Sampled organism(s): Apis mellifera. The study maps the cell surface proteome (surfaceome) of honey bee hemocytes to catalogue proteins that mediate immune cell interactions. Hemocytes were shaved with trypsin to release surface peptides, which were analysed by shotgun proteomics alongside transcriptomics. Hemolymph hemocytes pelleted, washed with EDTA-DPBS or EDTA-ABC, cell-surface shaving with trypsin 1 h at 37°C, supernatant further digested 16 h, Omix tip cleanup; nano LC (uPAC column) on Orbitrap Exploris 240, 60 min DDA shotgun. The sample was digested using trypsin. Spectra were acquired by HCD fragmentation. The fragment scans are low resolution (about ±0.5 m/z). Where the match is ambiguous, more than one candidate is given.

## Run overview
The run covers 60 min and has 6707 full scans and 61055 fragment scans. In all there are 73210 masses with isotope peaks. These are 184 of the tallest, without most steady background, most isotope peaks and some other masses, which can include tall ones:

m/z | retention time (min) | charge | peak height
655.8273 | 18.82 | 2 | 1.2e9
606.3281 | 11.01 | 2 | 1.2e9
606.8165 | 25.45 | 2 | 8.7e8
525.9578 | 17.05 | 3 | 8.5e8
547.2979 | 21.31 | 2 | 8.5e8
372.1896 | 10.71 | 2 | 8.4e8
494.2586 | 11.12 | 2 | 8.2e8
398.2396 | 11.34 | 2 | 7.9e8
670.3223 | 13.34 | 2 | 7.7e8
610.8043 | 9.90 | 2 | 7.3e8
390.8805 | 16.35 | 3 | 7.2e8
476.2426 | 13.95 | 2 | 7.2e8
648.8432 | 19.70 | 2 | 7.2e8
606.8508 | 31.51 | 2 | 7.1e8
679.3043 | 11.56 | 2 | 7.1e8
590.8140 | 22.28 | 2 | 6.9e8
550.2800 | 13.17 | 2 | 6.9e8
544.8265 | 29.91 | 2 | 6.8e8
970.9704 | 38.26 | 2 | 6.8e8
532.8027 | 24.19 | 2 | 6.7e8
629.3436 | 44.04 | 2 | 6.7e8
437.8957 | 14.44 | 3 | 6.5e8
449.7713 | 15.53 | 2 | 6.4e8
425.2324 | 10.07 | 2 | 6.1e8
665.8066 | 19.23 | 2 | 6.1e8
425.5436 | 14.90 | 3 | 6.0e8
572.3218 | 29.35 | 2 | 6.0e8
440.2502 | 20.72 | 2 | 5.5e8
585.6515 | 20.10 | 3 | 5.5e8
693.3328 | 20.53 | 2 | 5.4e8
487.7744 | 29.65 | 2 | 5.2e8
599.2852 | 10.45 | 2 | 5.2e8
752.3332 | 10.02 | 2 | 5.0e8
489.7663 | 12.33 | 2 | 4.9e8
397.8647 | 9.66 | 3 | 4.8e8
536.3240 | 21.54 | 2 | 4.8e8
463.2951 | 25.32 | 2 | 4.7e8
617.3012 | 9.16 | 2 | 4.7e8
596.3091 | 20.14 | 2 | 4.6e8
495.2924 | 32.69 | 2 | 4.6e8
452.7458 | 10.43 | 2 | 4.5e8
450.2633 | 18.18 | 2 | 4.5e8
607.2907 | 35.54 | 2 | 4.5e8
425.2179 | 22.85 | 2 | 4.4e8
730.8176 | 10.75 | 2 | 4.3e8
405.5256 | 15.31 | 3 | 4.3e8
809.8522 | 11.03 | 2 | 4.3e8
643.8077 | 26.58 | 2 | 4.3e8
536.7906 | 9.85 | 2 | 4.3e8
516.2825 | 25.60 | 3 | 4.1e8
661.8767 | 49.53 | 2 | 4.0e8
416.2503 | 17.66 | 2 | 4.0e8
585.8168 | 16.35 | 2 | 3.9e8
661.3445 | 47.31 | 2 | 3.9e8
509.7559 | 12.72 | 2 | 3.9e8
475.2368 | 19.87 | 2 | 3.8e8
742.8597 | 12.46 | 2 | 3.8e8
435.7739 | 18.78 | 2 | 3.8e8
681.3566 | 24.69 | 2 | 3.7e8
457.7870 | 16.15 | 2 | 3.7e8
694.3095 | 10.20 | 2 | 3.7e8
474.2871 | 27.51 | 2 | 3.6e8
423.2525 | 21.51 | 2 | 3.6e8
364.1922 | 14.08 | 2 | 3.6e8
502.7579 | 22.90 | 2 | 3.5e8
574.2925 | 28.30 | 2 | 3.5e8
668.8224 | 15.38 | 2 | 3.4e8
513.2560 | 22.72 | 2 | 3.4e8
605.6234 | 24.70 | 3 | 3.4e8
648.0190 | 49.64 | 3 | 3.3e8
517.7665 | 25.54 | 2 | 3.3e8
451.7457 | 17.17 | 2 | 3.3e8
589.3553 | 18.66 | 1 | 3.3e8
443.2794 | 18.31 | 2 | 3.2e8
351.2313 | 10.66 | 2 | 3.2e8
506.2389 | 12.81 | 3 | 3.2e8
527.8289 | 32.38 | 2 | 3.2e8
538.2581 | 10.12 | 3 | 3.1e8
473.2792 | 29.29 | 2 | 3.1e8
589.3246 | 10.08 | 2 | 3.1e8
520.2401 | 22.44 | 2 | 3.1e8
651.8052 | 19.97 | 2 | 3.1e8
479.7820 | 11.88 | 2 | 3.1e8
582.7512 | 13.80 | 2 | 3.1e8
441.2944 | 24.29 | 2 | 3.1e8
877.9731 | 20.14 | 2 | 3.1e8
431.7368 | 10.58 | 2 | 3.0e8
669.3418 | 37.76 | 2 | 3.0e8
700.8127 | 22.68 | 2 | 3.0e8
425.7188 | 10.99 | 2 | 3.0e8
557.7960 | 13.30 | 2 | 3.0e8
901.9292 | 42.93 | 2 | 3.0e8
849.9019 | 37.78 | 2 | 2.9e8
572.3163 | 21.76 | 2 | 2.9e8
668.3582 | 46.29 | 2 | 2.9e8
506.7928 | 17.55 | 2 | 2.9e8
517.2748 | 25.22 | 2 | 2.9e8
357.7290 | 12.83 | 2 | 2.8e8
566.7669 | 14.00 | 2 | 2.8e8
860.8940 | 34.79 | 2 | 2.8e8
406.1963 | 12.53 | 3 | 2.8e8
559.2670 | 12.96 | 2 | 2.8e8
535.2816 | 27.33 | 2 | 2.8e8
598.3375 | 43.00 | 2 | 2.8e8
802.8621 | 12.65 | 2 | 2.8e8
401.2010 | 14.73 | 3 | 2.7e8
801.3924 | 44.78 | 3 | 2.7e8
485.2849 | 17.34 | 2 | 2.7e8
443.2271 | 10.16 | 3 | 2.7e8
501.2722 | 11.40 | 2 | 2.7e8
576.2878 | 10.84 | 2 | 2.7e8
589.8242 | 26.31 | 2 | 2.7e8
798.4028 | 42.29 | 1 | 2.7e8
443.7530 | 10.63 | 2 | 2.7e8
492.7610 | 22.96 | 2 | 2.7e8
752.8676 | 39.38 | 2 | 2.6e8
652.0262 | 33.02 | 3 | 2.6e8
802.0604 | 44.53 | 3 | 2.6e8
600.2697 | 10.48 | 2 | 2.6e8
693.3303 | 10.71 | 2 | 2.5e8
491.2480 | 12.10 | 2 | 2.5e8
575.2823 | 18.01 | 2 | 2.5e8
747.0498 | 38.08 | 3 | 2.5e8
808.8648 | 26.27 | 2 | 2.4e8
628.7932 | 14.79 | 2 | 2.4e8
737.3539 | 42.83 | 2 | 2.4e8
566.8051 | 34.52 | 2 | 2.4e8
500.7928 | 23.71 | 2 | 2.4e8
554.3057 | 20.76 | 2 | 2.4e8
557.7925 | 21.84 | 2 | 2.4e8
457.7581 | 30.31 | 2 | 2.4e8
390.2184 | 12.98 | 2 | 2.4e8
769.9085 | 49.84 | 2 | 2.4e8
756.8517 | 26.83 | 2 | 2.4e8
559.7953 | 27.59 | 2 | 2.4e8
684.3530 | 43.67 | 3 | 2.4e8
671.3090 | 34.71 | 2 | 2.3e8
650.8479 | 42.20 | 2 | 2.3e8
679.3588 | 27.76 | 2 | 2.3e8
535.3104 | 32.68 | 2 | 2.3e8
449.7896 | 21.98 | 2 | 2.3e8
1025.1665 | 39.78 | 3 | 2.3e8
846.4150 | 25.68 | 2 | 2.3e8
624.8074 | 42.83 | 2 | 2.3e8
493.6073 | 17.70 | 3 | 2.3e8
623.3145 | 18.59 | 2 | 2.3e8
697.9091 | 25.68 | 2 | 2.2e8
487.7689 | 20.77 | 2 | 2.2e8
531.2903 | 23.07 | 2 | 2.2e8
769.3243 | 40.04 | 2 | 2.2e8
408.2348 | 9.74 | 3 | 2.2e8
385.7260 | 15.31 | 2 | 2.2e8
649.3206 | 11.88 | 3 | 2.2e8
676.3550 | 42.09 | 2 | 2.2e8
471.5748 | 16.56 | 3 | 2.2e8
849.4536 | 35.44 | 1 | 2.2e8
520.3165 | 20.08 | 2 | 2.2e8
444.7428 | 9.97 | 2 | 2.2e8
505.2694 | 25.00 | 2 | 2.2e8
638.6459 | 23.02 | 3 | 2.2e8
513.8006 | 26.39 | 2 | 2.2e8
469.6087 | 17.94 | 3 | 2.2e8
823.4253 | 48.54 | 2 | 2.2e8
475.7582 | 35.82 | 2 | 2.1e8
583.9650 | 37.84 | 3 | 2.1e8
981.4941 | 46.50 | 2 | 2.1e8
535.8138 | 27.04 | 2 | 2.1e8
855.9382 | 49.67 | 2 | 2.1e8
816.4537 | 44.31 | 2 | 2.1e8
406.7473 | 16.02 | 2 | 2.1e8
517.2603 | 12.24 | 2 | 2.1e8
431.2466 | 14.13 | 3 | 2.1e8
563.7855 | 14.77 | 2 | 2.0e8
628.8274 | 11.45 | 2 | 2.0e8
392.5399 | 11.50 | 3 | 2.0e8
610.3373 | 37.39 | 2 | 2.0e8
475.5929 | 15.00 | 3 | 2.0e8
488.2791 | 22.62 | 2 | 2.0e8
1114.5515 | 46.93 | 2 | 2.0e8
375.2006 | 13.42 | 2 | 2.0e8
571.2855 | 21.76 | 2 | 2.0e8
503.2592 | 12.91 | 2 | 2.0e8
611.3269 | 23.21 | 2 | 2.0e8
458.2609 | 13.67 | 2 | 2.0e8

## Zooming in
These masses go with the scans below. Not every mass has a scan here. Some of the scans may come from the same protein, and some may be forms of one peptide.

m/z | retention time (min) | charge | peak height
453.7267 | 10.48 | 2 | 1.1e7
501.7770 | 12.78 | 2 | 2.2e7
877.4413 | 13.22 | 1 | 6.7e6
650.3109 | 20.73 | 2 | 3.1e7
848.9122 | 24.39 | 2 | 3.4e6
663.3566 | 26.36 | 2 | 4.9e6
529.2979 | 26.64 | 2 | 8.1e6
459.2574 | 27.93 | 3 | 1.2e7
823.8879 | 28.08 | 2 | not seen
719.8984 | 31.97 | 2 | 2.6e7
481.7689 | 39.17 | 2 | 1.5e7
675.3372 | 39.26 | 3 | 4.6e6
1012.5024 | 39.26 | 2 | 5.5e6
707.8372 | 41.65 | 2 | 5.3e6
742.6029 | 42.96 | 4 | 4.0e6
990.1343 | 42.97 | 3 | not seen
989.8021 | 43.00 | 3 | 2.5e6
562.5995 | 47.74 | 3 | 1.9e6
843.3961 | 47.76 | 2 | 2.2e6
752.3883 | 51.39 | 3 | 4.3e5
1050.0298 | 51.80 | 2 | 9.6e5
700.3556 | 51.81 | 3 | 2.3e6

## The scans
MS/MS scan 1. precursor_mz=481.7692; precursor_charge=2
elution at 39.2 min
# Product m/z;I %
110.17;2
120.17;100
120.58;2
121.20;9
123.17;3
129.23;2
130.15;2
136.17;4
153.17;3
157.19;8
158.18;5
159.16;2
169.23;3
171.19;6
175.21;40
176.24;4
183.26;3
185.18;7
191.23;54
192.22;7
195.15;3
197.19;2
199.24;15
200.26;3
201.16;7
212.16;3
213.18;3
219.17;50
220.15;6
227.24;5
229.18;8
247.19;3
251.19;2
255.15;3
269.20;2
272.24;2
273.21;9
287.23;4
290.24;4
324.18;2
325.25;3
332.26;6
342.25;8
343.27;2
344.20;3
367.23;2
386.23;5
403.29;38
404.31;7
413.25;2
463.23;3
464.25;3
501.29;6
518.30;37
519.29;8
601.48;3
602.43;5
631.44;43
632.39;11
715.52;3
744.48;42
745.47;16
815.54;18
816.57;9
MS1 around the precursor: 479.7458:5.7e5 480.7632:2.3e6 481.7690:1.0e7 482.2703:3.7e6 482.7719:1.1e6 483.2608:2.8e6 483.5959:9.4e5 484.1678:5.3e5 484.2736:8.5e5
Putative peptide: FALLDLDR (almost certain, 99%)
Peak identities: a2 191.23 | b2 219.17 | y5 631.44 | y6 744.48 | y1 175.21 | y3 403.29 | y4 518.30 | y7 815.54 | y6 iso1 745.47 | y5 iso1 632.39 | y7 iso1 816.57 | y2-NH3 273.21 | y1-H2O 157.19 | y4 iso1 519.29 | y3 iso1 404.31 | b2-H2O 201.16 | b3 332.26 | y4-NH3 501.29 | y3-NH3 386.23 | y2 290.24 | y2-H2O 272.24

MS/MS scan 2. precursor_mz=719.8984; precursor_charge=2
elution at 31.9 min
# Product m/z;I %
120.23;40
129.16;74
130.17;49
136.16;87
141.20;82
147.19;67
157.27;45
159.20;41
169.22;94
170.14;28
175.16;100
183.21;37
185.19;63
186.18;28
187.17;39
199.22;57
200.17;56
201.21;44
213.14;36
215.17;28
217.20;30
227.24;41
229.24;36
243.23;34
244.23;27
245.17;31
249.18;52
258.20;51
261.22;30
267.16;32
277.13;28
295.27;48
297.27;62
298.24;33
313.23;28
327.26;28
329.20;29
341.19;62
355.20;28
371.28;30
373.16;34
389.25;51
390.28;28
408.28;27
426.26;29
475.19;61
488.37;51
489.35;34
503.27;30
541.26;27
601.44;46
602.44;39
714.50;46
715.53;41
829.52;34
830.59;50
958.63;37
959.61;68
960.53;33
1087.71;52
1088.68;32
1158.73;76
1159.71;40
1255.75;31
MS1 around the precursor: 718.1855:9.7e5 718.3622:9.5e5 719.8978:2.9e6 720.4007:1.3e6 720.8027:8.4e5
Putative peptide: IAPAQEDLLVVDR (highly likely, 90%)
Peak identities: y1 175.16 | b2 185.19 | y3 389.25 | y4 488.37 | y5 601.44 | y6 714.50 | a2 157.27 | y8 958.63 | y7 829.52

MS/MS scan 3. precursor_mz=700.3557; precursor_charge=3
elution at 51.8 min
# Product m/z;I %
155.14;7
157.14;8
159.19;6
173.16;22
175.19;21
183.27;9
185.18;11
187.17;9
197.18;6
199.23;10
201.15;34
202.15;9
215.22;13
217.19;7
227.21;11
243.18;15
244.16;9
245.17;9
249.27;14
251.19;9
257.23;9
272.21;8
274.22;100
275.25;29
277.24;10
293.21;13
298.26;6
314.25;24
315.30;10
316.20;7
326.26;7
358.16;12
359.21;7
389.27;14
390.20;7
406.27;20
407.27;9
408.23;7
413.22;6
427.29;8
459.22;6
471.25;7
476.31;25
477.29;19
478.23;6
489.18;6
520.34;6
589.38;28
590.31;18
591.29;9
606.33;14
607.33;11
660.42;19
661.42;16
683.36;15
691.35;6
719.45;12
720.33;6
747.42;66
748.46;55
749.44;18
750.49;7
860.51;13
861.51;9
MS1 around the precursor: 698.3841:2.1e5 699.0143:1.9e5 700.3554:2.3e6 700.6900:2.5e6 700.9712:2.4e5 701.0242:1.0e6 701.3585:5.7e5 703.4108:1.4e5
Putative peptide: AELYEILEDYISAISDVR (almost certain, 99%)
Peak identities: y2 274.22 | y7 747.42 | b2 201.15 | y5 589.38 | y4 476.31 | b3 314.25 | a2 173.16 | y1 175.19 | y6 660.42 | b5 606.33 | y3 389.27 | y8 860.51 | b6 719.45 | y2-NH3 257.23 | y8 iso1 861.51 | y1-H2O 157.14

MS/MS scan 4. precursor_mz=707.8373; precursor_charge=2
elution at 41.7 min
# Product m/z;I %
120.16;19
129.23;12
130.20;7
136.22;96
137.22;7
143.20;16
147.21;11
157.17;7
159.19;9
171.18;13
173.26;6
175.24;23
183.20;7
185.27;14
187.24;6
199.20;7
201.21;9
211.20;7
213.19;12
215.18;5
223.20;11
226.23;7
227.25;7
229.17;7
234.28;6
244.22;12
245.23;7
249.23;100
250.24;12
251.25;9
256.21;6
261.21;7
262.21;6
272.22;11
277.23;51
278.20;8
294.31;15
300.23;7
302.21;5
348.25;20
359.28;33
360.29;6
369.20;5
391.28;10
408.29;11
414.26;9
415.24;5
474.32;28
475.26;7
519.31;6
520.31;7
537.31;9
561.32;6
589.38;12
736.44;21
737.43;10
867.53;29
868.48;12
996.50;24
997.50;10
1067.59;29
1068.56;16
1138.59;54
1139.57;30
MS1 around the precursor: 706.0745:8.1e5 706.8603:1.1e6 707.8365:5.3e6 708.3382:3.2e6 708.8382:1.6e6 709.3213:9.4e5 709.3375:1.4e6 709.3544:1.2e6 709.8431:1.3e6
Putative peptide: YLAAEMFDDAIR (almost certain, 99%)
Peak identities: a2 249.23 | y10 1138.59 | b2 277.23 | y3 359.28 | y10 iso1 1139.57 | y7 867.53 | y9 1067.59 | y4 474.32 | y8 996.50 | y1 175.24 | y6 736.44 | b3 348.25 | imm. F 120.16 | y9 iso1 1068.56 | y7 iso1 868.48 | y5 589.38 | y8 iso1 997.50 | a4 391.28 | y6 iso1 737.43 | y4 iso1 475.26 | y1-H2O 157.17 | a5 520.31 | y3 iso1 360.29

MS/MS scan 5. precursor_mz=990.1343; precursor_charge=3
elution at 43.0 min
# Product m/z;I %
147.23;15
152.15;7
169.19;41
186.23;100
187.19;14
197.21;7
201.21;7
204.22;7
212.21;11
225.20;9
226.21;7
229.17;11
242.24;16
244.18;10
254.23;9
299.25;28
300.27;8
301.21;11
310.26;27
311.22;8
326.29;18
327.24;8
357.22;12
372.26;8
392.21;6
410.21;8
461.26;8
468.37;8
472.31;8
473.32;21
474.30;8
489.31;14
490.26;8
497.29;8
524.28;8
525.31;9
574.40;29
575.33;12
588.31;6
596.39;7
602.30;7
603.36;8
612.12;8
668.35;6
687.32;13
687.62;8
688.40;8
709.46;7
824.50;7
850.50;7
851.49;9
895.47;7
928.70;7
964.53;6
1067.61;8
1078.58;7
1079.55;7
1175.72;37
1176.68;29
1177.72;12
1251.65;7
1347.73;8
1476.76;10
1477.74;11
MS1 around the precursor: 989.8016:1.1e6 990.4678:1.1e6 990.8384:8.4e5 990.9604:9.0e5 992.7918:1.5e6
Putative peptide: GQLQDALSHYHAAVEGDPNNYLTYYK via the M+1 peak (highly likely, 95%)
Peak identities: b2 186.23 | b2-NH3 169.19 | y9 1175.72 | y4 574.40 | y9 iso1 1176.68 | b3 299.25 | y2 310.26 | y3 473.32 | y1 147.23 | y5 687.32 | y4 iso1 575.33 | y12 iso1 1477.74 | y12 1476.76 | b5-NH3 525.31 | b4-NH3 410.21 | y3 iso1 474.30 | y11 1347.73 | b5-H2O 524.28 | b6-NH3 596.39 | y6 850.50 | b7-NH3 709.46 | y8 1078.58 | y9++ 588.31 | y7 964.53

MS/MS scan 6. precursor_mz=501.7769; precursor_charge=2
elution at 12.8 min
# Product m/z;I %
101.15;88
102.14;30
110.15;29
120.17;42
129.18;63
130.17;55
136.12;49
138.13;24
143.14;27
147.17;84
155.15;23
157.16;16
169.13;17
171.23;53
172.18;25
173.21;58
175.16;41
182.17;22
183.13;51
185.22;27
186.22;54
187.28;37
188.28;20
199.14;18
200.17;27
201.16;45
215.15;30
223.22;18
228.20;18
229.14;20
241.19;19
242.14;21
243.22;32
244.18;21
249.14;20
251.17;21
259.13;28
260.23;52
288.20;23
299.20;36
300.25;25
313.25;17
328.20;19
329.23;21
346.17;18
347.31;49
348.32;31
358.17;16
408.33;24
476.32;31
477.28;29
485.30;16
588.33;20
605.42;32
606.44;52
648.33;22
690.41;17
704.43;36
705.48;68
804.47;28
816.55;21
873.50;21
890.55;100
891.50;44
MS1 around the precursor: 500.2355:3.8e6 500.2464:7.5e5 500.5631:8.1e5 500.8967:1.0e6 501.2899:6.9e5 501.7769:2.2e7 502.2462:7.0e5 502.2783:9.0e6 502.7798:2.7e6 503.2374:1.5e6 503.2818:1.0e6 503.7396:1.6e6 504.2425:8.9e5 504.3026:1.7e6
Putative peptide: LGQVEESLK (almost certain, 99%)
Peak identities: y1 147.17 | y1-H2O 129.18 | b2 171.23 | y2 260.23 | y3 347.31 | b3 299.20 | y6 704.43 | y5 605.42 | y4 476.32 | a2 143.14 | y2-H2O 242.14 | y3-H2O 329.23 | y5-NH3 588.33

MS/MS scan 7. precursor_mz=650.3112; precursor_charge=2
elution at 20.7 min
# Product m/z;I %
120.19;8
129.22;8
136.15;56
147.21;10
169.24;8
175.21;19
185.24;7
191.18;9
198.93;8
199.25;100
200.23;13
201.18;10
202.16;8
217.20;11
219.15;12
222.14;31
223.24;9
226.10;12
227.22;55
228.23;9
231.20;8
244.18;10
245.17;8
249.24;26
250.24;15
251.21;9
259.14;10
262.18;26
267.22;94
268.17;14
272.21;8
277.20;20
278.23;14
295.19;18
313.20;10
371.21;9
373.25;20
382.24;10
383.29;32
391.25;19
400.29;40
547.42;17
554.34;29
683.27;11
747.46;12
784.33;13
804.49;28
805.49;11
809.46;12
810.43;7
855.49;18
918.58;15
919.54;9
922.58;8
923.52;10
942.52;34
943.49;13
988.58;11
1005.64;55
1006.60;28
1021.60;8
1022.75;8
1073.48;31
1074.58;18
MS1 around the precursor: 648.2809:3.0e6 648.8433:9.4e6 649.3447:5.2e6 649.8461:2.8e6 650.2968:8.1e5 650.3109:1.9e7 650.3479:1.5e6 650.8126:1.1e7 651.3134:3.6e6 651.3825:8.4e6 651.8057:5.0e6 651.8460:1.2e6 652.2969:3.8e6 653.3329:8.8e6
Putative peptide: LLMSATEYEDK (almost certain, 99%)
Peak identities: a2 199.25 | imm. Y 136.15 | b2 227.22 | y8 942.52 | y9 1073.48 | y4 554.34 | y2 262.18 | y3-H2O 373.25 | y3 391.25 | y7 855.49 | y9 iso1 1074.58 | y8 iso1 943.49 | y6 784.33 | y5 683.27 | y1 147.21 | y2-H2O 244.18 | y1-H2O 129.22

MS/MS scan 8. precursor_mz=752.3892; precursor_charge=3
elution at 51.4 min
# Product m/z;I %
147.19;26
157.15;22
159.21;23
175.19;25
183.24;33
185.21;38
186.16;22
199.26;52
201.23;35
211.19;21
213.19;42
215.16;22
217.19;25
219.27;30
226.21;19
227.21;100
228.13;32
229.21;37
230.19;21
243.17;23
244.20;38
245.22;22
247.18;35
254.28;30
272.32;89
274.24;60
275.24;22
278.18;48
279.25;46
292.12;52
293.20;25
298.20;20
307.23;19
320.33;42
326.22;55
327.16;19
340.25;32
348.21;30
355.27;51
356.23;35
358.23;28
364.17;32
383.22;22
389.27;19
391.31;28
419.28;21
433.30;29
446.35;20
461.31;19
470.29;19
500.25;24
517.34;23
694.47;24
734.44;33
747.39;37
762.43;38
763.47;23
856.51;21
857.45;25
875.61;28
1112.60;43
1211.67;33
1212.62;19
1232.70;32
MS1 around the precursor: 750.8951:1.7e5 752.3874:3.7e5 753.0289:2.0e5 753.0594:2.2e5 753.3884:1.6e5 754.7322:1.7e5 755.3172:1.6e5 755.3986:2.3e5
Against scan 3, this peptide measures about 156.10 Da heavier. Shared peaks include scan 3's y1, y2 and y3. Moved by the same mass: scan 3's b3 to 470.29 (b4 here), b5 to 762.43 (b6 here), b6 to 875.61 (b7 here).
Putative peptide: RAELYEILEDYISAISDVR (almost certain, 99%)
Peak identities: y2 274.24 | b6 762.43 | y7 or y13++ 747.39 | b10 1232.70 | b7 875.61 | y1 175.19 | b7-H2O 857.45 | b6 iso1 763.47 | y1-H2O 157.15 | b2-NH3 211.19 | b4 470.29 | y3 389.27

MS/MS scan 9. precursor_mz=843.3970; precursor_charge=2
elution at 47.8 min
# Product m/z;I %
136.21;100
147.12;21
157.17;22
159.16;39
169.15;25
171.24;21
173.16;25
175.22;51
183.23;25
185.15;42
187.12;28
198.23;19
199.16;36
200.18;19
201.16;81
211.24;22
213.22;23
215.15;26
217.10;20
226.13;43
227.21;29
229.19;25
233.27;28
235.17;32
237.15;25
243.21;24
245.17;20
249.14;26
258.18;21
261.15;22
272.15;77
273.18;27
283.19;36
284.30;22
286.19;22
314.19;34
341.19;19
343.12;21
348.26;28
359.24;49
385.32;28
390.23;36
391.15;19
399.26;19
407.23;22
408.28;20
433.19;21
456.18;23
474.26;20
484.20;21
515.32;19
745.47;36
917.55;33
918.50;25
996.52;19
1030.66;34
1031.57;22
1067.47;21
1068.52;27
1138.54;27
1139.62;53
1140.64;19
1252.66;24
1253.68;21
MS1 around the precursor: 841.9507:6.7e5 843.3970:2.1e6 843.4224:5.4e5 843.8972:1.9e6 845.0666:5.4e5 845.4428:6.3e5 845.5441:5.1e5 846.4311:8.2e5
Relative to scan 4, this peptide measures about 271.12 Da heavier. Shared peaks include scan 4's y1, y3, y4, y8, y9 and y10.
Putative peptide: AEAYLAAEMFDDAIR (almost certain, 99%)
Peak identities: imm. Y 136.21 | b2 201.16 | b3 272.15 | y1 175.22 | y3 359.24 | y10 1138.54 | a2 173.16 | a4 407.23 | y1-H2O 157.17 | y9 1067.47 | y4 474.26 | y3-H2O 341.19 | y8 996.52

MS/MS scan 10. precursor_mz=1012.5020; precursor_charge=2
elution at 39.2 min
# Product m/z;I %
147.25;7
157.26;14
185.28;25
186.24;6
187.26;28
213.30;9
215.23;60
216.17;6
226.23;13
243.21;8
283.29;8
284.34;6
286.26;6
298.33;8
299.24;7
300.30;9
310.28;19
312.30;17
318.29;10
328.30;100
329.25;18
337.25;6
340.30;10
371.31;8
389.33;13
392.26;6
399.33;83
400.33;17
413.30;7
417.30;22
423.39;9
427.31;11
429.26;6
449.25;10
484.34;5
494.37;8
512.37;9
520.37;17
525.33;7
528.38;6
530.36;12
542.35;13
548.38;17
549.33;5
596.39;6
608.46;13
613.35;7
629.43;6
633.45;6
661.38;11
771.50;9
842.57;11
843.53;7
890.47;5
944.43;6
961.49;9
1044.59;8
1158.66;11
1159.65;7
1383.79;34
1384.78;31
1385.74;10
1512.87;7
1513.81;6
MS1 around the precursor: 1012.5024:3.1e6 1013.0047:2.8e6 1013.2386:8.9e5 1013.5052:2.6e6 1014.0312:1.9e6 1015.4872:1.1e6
Putative peptide: DVLAIEPQNSDAYNALYK (almost certain, 99%)
Peak identities: b3 328.30 | b4 399.33 | b2 215.23 | y12 1383.79 | y12 iso1 1384.78 | a2 187.26 | y2 or b3-H2O 310.28 | b4 iso1 400.33 | y5 608.46 | y7 842.57 | y10 1158.66 | a3 300.30 | y6 771.50 | b5 512.37 | y3 423.39 | y4 or b5-H2O 494.37 | a4 371.31 | y9 1044.59 | a6 613.35 | y7 iso1 843.53 | y1 147.25 | y10 iso1 1159.65 | a5 484.34

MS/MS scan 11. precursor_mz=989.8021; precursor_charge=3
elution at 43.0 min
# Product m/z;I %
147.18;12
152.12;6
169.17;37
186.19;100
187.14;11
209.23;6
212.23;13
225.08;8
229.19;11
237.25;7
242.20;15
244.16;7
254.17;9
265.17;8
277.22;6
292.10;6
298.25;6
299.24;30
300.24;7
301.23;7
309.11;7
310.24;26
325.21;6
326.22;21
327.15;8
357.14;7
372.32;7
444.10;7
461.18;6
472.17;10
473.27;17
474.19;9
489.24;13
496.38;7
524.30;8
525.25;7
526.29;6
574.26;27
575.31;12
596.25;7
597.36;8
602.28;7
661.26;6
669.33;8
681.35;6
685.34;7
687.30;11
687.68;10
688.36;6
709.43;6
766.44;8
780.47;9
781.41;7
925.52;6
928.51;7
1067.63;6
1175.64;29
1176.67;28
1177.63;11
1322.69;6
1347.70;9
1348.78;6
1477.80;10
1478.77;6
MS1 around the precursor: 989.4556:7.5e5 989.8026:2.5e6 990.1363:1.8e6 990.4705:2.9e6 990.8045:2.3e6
Putative peptide: GQLQDALSHYHAAVEGDPNNYLTYYK (highly likely, 90%)
Peak identities: b2 186.19 | b2-NH3 169.17 | b3 299.24 | y9 1175.64 | y4 574.26 | y2 310.24 | y3 473.27 | y4 iso1 575.31 | y1 147.18 | y5 687.30 | y11 1347.70 | b5-H2O 524.30 | y5-H2O 669.33 | y3++ 237.25 | b6-NH3 596.25 | b7-NH3 709.43 | y11 iso1 1348.78

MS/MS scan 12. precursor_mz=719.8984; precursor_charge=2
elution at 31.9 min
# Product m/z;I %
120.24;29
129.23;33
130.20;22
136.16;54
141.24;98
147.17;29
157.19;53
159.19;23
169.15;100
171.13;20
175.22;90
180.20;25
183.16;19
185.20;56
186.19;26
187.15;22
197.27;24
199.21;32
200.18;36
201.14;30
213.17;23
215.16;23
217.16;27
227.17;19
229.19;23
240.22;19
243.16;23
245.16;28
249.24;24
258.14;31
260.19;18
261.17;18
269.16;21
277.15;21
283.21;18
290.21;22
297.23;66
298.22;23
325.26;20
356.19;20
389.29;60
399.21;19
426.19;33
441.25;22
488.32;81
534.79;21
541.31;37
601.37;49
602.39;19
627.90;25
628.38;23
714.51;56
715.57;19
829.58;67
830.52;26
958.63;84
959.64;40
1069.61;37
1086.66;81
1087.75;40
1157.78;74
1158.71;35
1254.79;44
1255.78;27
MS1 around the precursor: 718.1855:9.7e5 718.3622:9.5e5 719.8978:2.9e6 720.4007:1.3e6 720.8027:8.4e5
Same precursor as scan 2 and at about the same time. The peaks in common include scan 2's b2, y1, y3, y4, y5, y6, y7 and y8.
Putative peptide: IAPAQEDLLVVDR (almost certain, 99%)
Peak identities: y1 175.22 | y8 958.63 | y4 488.32 | y9 1086.66 | y10 1157.78 | y7 829.58 | y3 389.29 | y6 714.51 | b2 185.20 | a2 or y1-H2O 157.19 | y5 601.37 | y11 1254.79 | y8 iso1 959.64 | y9 iso1 1087.75 | y10 iso1 1158.71 | y11 iso1 1255.78 | y7 iso1 830.52 | y11++ 627.90 | y2 290.21 | a4 325.26 | y5 iso1 602.39 | y6 iso1 715.57

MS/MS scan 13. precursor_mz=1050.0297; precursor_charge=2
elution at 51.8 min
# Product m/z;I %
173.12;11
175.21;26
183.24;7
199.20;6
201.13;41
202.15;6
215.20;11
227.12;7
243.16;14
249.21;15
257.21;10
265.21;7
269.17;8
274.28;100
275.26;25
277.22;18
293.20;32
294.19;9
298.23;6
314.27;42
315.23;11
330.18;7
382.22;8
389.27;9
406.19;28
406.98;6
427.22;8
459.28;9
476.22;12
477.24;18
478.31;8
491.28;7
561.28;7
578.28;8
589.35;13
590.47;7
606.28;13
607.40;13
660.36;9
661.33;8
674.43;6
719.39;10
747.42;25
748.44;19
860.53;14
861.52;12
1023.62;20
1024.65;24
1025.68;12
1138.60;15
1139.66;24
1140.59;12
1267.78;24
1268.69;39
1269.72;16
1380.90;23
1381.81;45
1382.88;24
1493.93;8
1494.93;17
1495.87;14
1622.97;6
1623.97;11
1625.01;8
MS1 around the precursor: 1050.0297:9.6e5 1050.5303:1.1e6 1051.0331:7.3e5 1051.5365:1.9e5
Same neutral mass as scan 3, in a different charge state and at about the same time. Recurring here: that scan's y1, y2, y3, y4, y5, y6, y7 and y8.
Putative peptide: AELYEILEDYISAISDVR (almost certain, 99%)
Peak identities: y2 274.28 | b3 314.27 | b2 201.13 | y1 175.21 | y7 747.42 | y11 1267.78 | y12 1380.90 | y9 1023.62 | b4 477.24 | y10 1138.60 | y8 860.53 | b5 606.28 | y5 589.35 | y4 476.22 | b14 1623.97 | a2 173.12 | b6 719.39 | y2-NH3 257.21 | y3 389.27 | y6 660.36 | b4-H2O or y4-NH3 459.28 | b14 iso1 1625.01 | b4 iso1 478.31 | a5 578.28 | y13 1493.93 | b2-H2O 183.24 | y14 1622.97

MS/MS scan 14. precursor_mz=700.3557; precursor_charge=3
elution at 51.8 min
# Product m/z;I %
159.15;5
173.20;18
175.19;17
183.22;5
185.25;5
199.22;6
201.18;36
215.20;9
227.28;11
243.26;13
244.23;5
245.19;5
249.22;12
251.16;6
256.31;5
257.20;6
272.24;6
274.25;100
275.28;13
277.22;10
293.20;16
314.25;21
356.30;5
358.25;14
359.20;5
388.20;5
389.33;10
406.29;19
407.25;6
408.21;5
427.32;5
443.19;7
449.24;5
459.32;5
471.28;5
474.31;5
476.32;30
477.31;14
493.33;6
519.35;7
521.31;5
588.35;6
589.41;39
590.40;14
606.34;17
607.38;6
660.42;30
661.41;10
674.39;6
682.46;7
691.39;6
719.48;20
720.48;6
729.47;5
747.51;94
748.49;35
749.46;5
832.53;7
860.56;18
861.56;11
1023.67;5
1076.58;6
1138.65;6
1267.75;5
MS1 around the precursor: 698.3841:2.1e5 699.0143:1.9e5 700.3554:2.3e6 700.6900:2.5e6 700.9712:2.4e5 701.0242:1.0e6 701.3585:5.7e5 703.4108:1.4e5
The same precursor as scan 3 and at about the same time. Recurring here: scan 3's y1, y2, y3, y4, y5, y6, y7 and y8.
Putative peptide: AELYEILEDYISAISDVR (almost certain, 99%)
Peak identities: y2 274.25 | y7 747.51 | y5 589.41 | b2 201.18 | y7 iso1 748.49 | y4 476.32 | y6 660.42 | b3 314.25 | b6 719.48 | a2 173.20 | y8 860.56 | y1 175.19 | b5 606.34 | y5 iso1 590.40 | y8 iso1 861.56 | y3 389.33 | y6 iso1 661.41 | b7 832.53 | b5 iso1 607.38 | b9 1076.58 | y2-NH3 257.20 | y10 1138.65 | b5-H2O 588.35 | y9 1023.67 | b2-H2O 183.22 | y11 1267.75 | y2-H2O 256.31 | y7-H2O 729.47

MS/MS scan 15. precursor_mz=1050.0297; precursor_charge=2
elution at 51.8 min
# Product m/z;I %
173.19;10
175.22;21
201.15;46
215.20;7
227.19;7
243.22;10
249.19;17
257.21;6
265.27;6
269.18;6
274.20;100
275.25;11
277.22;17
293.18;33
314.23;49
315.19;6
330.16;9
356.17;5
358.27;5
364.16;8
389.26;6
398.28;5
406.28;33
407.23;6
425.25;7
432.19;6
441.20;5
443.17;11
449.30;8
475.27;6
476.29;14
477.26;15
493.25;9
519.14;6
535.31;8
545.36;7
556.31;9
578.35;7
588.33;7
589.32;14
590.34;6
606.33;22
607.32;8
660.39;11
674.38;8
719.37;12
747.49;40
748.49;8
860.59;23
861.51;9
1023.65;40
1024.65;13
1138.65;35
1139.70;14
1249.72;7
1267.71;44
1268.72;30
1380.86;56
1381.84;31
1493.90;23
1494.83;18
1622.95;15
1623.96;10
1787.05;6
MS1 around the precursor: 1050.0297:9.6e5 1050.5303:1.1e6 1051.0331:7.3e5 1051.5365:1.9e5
Same precursor as scan 13 and at about the same time. The peaks in common include scan 13's y7, y8, y9, y10, y11, y12, y13 and y14.
Putative peptide: AELYEILEDYISAISDVR (almost certain, 99%)
Peak identities: y2 274.20 | y12 1380.86 | b3 314.23 | b2 201.15 | y11 1267.71 | y7 747.49 | y9 1023.65 | y10 1138.65 | y12 iso1 1381.84 | y11 iso1 1268.72 | y13 1493.90 | y8 860.59 | b5 606.33 | y1 175.22 | y13 iso1 1494.83 | b4 477.26 | y14 1622.95 | y10 iso1 1139.70 | y4 476.29 | y5 589.32 | y9 iso1 1024.65 | b6 719.37 | y6 660.39 | a2 173.19 | y8 iso1 861.51 | b5 iso1 607.32 | y7 iso1 748.49 | a4 449.30 | a5 578.35 | y11-H2O 1249.72 | b5-H2O 588.33 | y3 389.26 | y5 iso1 590.34 | y2-NH3 257.21

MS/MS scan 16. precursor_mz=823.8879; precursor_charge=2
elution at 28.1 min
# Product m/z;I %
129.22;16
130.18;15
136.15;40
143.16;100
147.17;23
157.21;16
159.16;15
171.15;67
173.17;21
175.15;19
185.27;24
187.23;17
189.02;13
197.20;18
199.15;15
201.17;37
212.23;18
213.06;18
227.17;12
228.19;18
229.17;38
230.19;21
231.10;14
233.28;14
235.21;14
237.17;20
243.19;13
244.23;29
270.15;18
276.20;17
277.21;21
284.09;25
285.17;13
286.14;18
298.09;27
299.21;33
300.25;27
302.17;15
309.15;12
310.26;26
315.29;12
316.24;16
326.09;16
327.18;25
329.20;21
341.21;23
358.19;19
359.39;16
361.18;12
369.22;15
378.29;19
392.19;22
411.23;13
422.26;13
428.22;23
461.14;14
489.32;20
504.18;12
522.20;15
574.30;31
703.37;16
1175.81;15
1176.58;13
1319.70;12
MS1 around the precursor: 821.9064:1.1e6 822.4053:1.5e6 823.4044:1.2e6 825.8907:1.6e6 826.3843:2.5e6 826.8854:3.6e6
Relative to scan 11, this peptide measures about 1320.62 Da lighter. The peaks in common include that scan's y1, y2 and y4.
Putative peptide: AVEGDPNNYLTYYK (more likely than not, 75%)
Peak identities: a2 143.16 | b2 171.15 | imm. Y 136.15 | y4 574.30 | b3 300.25 | y2 310.26 | y1 147.17 | a4 329.20 | y1-H2O 129.22 | b12-H2O 1319.70

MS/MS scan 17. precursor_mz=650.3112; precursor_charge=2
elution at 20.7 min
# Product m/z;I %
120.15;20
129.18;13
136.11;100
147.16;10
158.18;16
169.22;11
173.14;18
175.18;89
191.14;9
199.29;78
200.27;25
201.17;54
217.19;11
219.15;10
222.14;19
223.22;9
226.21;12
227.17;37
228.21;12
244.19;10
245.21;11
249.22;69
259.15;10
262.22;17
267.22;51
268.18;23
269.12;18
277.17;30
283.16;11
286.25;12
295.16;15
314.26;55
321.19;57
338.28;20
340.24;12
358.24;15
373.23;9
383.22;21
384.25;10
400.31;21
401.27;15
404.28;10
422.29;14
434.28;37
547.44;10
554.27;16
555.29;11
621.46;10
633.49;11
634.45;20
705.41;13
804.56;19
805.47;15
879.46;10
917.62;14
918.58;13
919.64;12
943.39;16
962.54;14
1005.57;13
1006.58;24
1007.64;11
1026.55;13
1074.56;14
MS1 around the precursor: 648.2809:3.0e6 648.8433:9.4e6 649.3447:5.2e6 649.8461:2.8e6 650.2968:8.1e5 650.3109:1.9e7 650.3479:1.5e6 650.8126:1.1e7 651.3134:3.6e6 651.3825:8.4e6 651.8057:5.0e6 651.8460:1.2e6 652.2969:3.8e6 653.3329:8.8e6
The same precursor as scan 7 and at about the same time. The peaks in common include scan 7's b2, y1, y2 and y4.
Putative peptide: LLMSATEYEDK (almost certain, 99%)
Peak identities: imm. Y 136.11 | a2 199.29 | b2 227.17 | y2 262.22 | y4 554.27 | b3 358.24 | y1-H2O 129.18 | b3-H2O 340.24 | y2-NH3 245.21 | y1 147.16 | y2-H2O 244.19 | y3-H2O 373.23

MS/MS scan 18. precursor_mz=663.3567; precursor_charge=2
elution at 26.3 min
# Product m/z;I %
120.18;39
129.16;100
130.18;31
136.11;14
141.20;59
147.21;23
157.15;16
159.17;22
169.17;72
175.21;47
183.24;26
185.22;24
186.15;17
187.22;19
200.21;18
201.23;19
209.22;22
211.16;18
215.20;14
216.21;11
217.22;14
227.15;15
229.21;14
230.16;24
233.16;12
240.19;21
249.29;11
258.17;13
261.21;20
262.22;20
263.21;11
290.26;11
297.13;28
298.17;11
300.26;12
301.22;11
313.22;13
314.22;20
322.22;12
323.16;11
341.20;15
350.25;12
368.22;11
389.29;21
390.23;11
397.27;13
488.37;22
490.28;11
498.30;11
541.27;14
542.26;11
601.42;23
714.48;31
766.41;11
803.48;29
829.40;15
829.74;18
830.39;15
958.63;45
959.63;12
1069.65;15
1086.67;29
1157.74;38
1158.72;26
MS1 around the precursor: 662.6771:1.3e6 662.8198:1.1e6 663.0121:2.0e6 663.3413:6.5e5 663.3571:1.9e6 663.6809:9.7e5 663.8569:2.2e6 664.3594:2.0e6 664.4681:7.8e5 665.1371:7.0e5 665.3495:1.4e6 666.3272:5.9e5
Relative to scan 2, this peptide measures about 113.08 Da lighter. Shared peaks include that scan's y1, y3, y4, y5, y6, y7 and y8.
Putative peptide: APAQEDLLVVDR (almost certain, 99%)
Peak identities: b2 169.17 | a2 141.20 | y1 175.21 | y8 958.63 | y10 1157.74 | y6 714.48 | y9 1086.67 | y10 iso1 1158.72 | y5 601.42 | y4 488.37 | y3 389.29 | b3 240.19 | y1-H2O 157.15 | y7 829.40 | y9-NH3 1069.65 | y8 iso1 959.63 | b4-H2O 350.25 | y2 290.26 | b4 368.22

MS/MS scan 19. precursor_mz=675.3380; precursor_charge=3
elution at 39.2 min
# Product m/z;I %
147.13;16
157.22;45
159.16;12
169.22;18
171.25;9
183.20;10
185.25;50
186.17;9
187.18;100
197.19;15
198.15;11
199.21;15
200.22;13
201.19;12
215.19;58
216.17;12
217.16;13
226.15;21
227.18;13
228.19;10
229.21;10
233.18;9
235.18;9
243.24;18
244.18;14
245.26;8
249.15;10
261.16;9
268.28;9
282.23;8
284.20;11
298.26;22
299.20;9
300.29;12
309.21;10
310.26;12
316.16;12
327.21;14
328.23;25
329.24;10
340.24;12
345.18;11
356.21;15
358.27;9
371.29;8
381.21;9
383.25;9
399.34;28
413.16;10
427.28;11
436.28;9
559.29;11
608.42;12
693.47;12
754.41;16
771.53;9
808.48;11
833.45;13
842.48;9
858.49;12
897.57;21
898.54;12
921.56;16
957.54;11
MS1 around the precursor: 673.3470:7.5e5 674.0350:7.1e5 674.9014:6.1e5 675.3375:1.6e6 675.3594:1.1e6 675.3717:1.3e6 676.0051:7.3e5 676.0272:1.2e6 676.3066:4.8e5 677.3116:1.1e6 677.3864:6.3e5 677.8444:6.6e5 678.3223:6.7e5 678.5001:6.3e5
Same neutral mass as scan 10, at another charge and at about the same time. Recurring here: that scan's b2, b3, b4, y1, y5, y6 and y7.
Putative peptide: DVLAIEPQNSDAYNALYK (almost certain, 99%)
Peak identities: a2 187.18 | b2 215.19 | b4 399.34 | b3 328.23 | y1 147.13 | y6-NH3 754.41 | b2-H2O 197.19 | y2 310.26 | a3 300.29 | y5 608.42 | y8 957.54 | y6 771.53 | y7 842.48 | a4 371.29

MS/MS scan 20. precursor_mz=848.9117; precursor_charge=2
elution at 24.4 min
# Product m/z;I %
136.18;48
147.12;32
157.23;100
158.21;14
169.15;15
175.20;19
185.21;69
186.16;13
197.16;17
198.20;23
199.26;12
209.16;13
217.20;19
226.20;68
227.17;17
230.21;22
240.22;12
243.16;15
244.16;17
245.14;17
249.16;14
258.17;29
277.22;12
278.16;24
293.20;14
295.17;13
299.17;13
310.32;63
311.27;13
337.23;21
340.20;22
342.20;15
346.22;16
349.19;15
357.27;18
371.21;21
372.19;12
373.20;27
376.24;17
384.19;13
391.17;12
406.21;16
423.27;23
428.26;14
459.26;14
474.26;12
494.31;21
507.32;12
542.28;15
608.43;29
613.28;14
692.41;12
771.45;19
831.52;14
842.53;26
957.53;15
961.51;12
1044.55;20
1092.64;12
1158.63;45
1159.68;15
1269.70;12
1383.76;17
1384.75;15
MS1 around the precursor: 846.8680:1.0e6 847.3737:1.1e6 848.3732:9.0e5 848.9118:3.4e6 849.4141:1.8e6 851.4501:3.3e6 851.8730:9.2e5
Compared with scan 10, this peptide measures about 327.18 Da lighter. Shared peaks include scan 10's y1, y3, y5, y6, y7, y9, y10 and y12. Moved by the same mass: that scan's b5 to 185.21 (b2 here).
Putative peptide: AIEPQNSDAYNALYK (almost certain, 99%)
Peak identities: a2 157.23 | b2 185.21 | y2 310.32 | imm. Y 136.18 | y10 1158.63 | y1 147.12 | y5 608.43 | y7 842.53 | y3 423.27 | y4 494.31 | y9 1044.55 | y6 771.45 | y12 1383.76 | y8 957.53 | y10 iso1 1159.68 | y12 iso1 1384.75 | y2-NH3 293.20 | y12++ 692.41

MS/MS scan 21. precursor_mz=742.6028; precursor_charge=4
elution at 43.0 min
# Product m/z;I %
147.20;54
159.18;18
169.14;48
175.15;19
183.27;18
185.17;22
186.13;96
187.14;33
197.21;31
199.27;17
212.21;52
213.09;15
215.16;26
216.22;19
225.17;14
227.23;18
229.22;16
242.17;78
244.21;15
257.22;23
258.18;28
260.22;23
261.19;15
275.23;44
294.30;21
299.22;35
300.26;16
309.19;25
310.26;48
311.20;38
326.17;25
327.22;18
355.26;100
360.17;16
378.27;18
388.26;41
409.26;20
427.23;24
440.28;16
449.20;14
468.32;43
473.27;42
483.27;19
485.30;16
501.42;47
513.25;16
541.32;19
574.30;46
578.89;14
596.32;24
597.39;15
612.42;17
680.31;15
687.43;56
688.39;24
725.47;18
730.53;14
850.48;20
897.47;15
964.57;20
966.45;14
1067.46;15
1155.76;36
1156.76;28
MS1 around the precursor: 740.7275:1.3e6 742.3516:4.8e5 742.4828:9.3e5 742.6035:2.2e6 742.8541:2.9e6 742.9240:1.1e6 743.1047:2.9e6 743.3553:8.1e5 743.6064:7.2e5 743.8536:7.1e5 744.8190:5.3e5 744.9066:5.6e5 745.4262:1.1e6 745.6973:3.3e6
Same neutral mass as scan 11, at another charge and at about the same time. Recurring here: scan 11's b2, b3, y1, y2, y3, y4 and y5.
Putative peptide: GQLQDALSHYHAAVEGDPNNYLTYYK (highly likely, 90%)
Peak identities: b2 186.13 | y5 687.43 | y1 147.20 | y2 310.26 | b2-NH3 169.14 | y4 574.30 | y3 473.27 | b3 299.22 | b4 427.23 | y5 iso1 688.39 | b6-NH3 596.32 | y6 850.48 | b4-H2O 409.26 | y7 964.57 | b15+++ 541.32

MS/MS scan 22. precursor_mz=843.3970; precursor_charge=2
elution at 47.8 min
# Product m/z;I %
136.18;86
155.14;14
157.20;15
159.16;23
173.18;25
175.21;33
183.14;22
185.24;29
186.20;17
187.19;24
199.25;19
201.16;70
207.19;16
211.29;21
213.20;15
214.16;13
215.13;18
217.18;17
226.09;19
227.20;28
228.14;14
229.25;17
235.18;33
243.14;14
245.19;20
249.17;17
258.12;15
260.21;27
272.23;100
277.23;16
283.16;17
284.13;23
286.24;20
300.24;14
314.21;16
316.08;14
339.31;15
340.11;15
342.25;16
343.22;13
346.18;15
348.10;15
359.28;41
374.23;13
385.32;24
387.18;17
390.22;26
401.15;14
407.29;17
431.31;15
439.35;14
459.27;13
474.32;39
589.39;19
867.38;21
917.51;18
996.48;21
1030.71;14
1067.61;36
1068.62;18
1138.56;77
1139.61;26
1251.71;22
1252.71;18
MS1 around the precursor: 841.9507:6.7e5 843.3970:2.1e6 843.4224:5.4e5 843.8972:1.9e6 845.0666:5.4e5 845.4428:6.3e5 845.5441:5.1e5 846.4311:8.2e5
Same precursor as scan 9 and at about the same time. Shared peaks include that scan's b2, b3, y1, y3, y4, y8, y9 and y10.
Putative peptide: AEAYLAAEMFDDAIR (almost certain, 99%)
Peak identities: b3 272.23 | imm. Y 136.18 | y10 1138.56 | b2 201.16 | y3 359.28 | y4 474.32 | y9 1067.61 | y1 175.21 | y10 iso1 1139.61 | a2 173.18 | y11 1251.71 | b2-H2O 183.14 | y7 867.38 | y8 996.48 | y5 589.39 | y11 iso1 1252.71 | y9 iso1 1068.62 | a4 407.29 | y3-NH3 342.25 | y1-H2O 157.20

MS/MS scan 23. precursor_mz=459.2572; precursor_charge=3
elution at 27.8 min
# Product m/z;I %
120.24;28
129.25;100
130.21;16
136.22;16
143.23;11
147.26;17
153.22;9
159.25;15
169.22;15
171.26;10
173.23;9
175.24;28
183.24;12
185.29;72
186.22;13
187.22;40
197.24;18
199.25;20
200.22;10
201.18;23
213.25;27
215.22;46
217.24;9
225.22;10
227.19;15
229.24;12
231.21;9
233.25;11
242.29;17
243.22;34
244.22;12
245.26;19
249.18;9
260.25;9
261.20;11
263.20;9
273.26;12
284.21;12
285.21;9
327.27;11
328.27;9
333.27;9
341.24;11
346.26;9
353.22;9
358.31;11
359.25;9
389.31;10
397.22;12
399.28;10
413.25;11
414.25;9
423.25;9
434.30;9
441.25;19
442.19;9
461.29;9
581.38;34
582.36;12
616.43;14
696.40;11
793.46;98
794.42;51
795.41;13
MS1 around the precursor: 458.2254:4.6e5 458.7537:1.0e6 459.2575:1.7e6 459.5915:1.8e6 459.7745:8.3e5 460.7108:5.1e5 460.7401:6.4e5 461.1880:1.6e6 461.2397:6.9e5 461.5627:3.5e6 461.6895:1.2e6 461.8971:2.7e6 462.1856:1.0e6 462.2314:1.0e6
Putative peptide: VLELKPDFTSAR (almost certain, 99%)
Peak identities: y7 793.46 | a2 185.29 | y7 iso1 794.42 | y5 581.38 | imm. F 120.24 | y1 175.24 | b2 213.25 | y2-NH3 229.24 | y7++ 397.22 | y6 696.40 | y4 434.30 | y3 333.27 | y8++ 461.29

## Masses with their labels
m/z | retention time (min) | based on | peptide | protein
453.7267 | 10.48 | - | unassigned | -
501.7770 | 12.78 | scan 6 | LGQVEESLK | DnaJ homolog subfamily C member 3 (A0A7M7LPI2)
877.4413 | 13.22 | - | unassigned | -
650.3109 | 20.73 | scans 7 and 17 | LLMSATEYEDK | DnaJ homolog subfamily C member 3 (A0A7M7LPI2)
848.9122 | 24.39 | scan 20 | AIEPQNSDAYNALYK | DnaJ homolog subfamily C member 3 (A0A7M7LPI2)
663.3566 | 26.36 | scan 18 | APAQEDLLVVDR | DnaJ homolog subfamily C member 3 (A0A7M7LPI2)
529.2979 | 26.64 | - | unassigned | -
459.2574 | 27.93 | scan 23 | VLELKPDFTSAR | DnaJ homolog subfamily C member 3 (A0A7M7LPI2)
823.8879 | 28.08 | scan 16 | AVEGDPNNYLTYYK (uncertain) | DnaJ homolog subfamily C member 3 (A0A7M7LPI2), if the peptide is right
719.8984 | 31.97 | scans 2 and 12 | IAPAQEDLLVVDR | DnaJ homolog subfamily C member 3 (A0A7M7LPI2)
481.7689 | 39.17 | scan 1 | FALLDLDR | DnaJ homolog subfamily C member 3 (A0A7M7LPI2)
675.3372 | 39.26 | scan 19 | DVLAIEPQNSDAYNALYK | DnaJ homolog subfamily C member 3 (A0A7M7LPI2)
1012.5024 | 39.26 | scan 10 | DVLAIEPQNSDAYNALYK | DnaJ homolog subfamily C member 3 (A0A7M7LPI2)
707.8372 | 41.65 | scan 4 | YLAAEMFDDAIR | DnaJ homolog subfamily C member 3 (A0A7M7LPI2)
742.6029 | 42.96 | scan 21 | GQLQDALSHYHAAVEGDPNNYLTYYK | DnaJ homolog subfamily C member 3 (A0A7M7LPI2)
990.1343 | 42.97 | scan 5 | GQLQDALSHYHAAVEGDPNNYLTYYK via the M+1 peak | DnaJ homolog subfamily C member 3 (A0A7M7LPI2)
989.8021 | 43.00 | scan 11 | GQLQDALSHYHAAVEGDPNNYLTYYK | DnaJ homolog subfamily C member 3 (A0A7M7LPI2)
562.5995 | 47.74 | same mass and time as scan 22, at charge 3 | AEAYLAAEMFDDAIR | DnaJ homolog subfamily C member 3 (A0A7M7LPI2)
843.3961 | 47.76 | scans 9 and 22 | AEAYLAAEMFDDAIR | DnaJ homolog subfamily C member 3 (A0A7M7LPI2)
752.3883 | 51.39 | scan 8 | RAELYEILEDYISAISDVR | DnaJ homolog subfamily C member 3 (A0A7M7LPI2)
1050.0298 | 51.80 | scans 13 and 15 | AELYEILEDYISAISDVR | DnaJ homolog subfamily C member 3 (A0A7M7LPI2)
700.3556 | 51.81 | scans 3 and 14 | AELYEILEDYISAISDVR | DnaJ homolog subfamily C member 3 (A0A7M7LPI2)

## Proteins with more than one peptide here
- Scans 1, 2, 3, 4, 5, 6, 7, 8, 9, 10, 11, 12, 13, 14, 15, 17, 18, 19, 20, 21, 22 and 23: 13 peptides of DnaJ homolog subfamily C member 3 (LOC413441, A0A7M7LPI2). These scans cover residues 40-65, 78-97, 119-149, 180-198, 221-229, 257-267 and 332-346 of its 482 residues. Scan 16 may belong here too.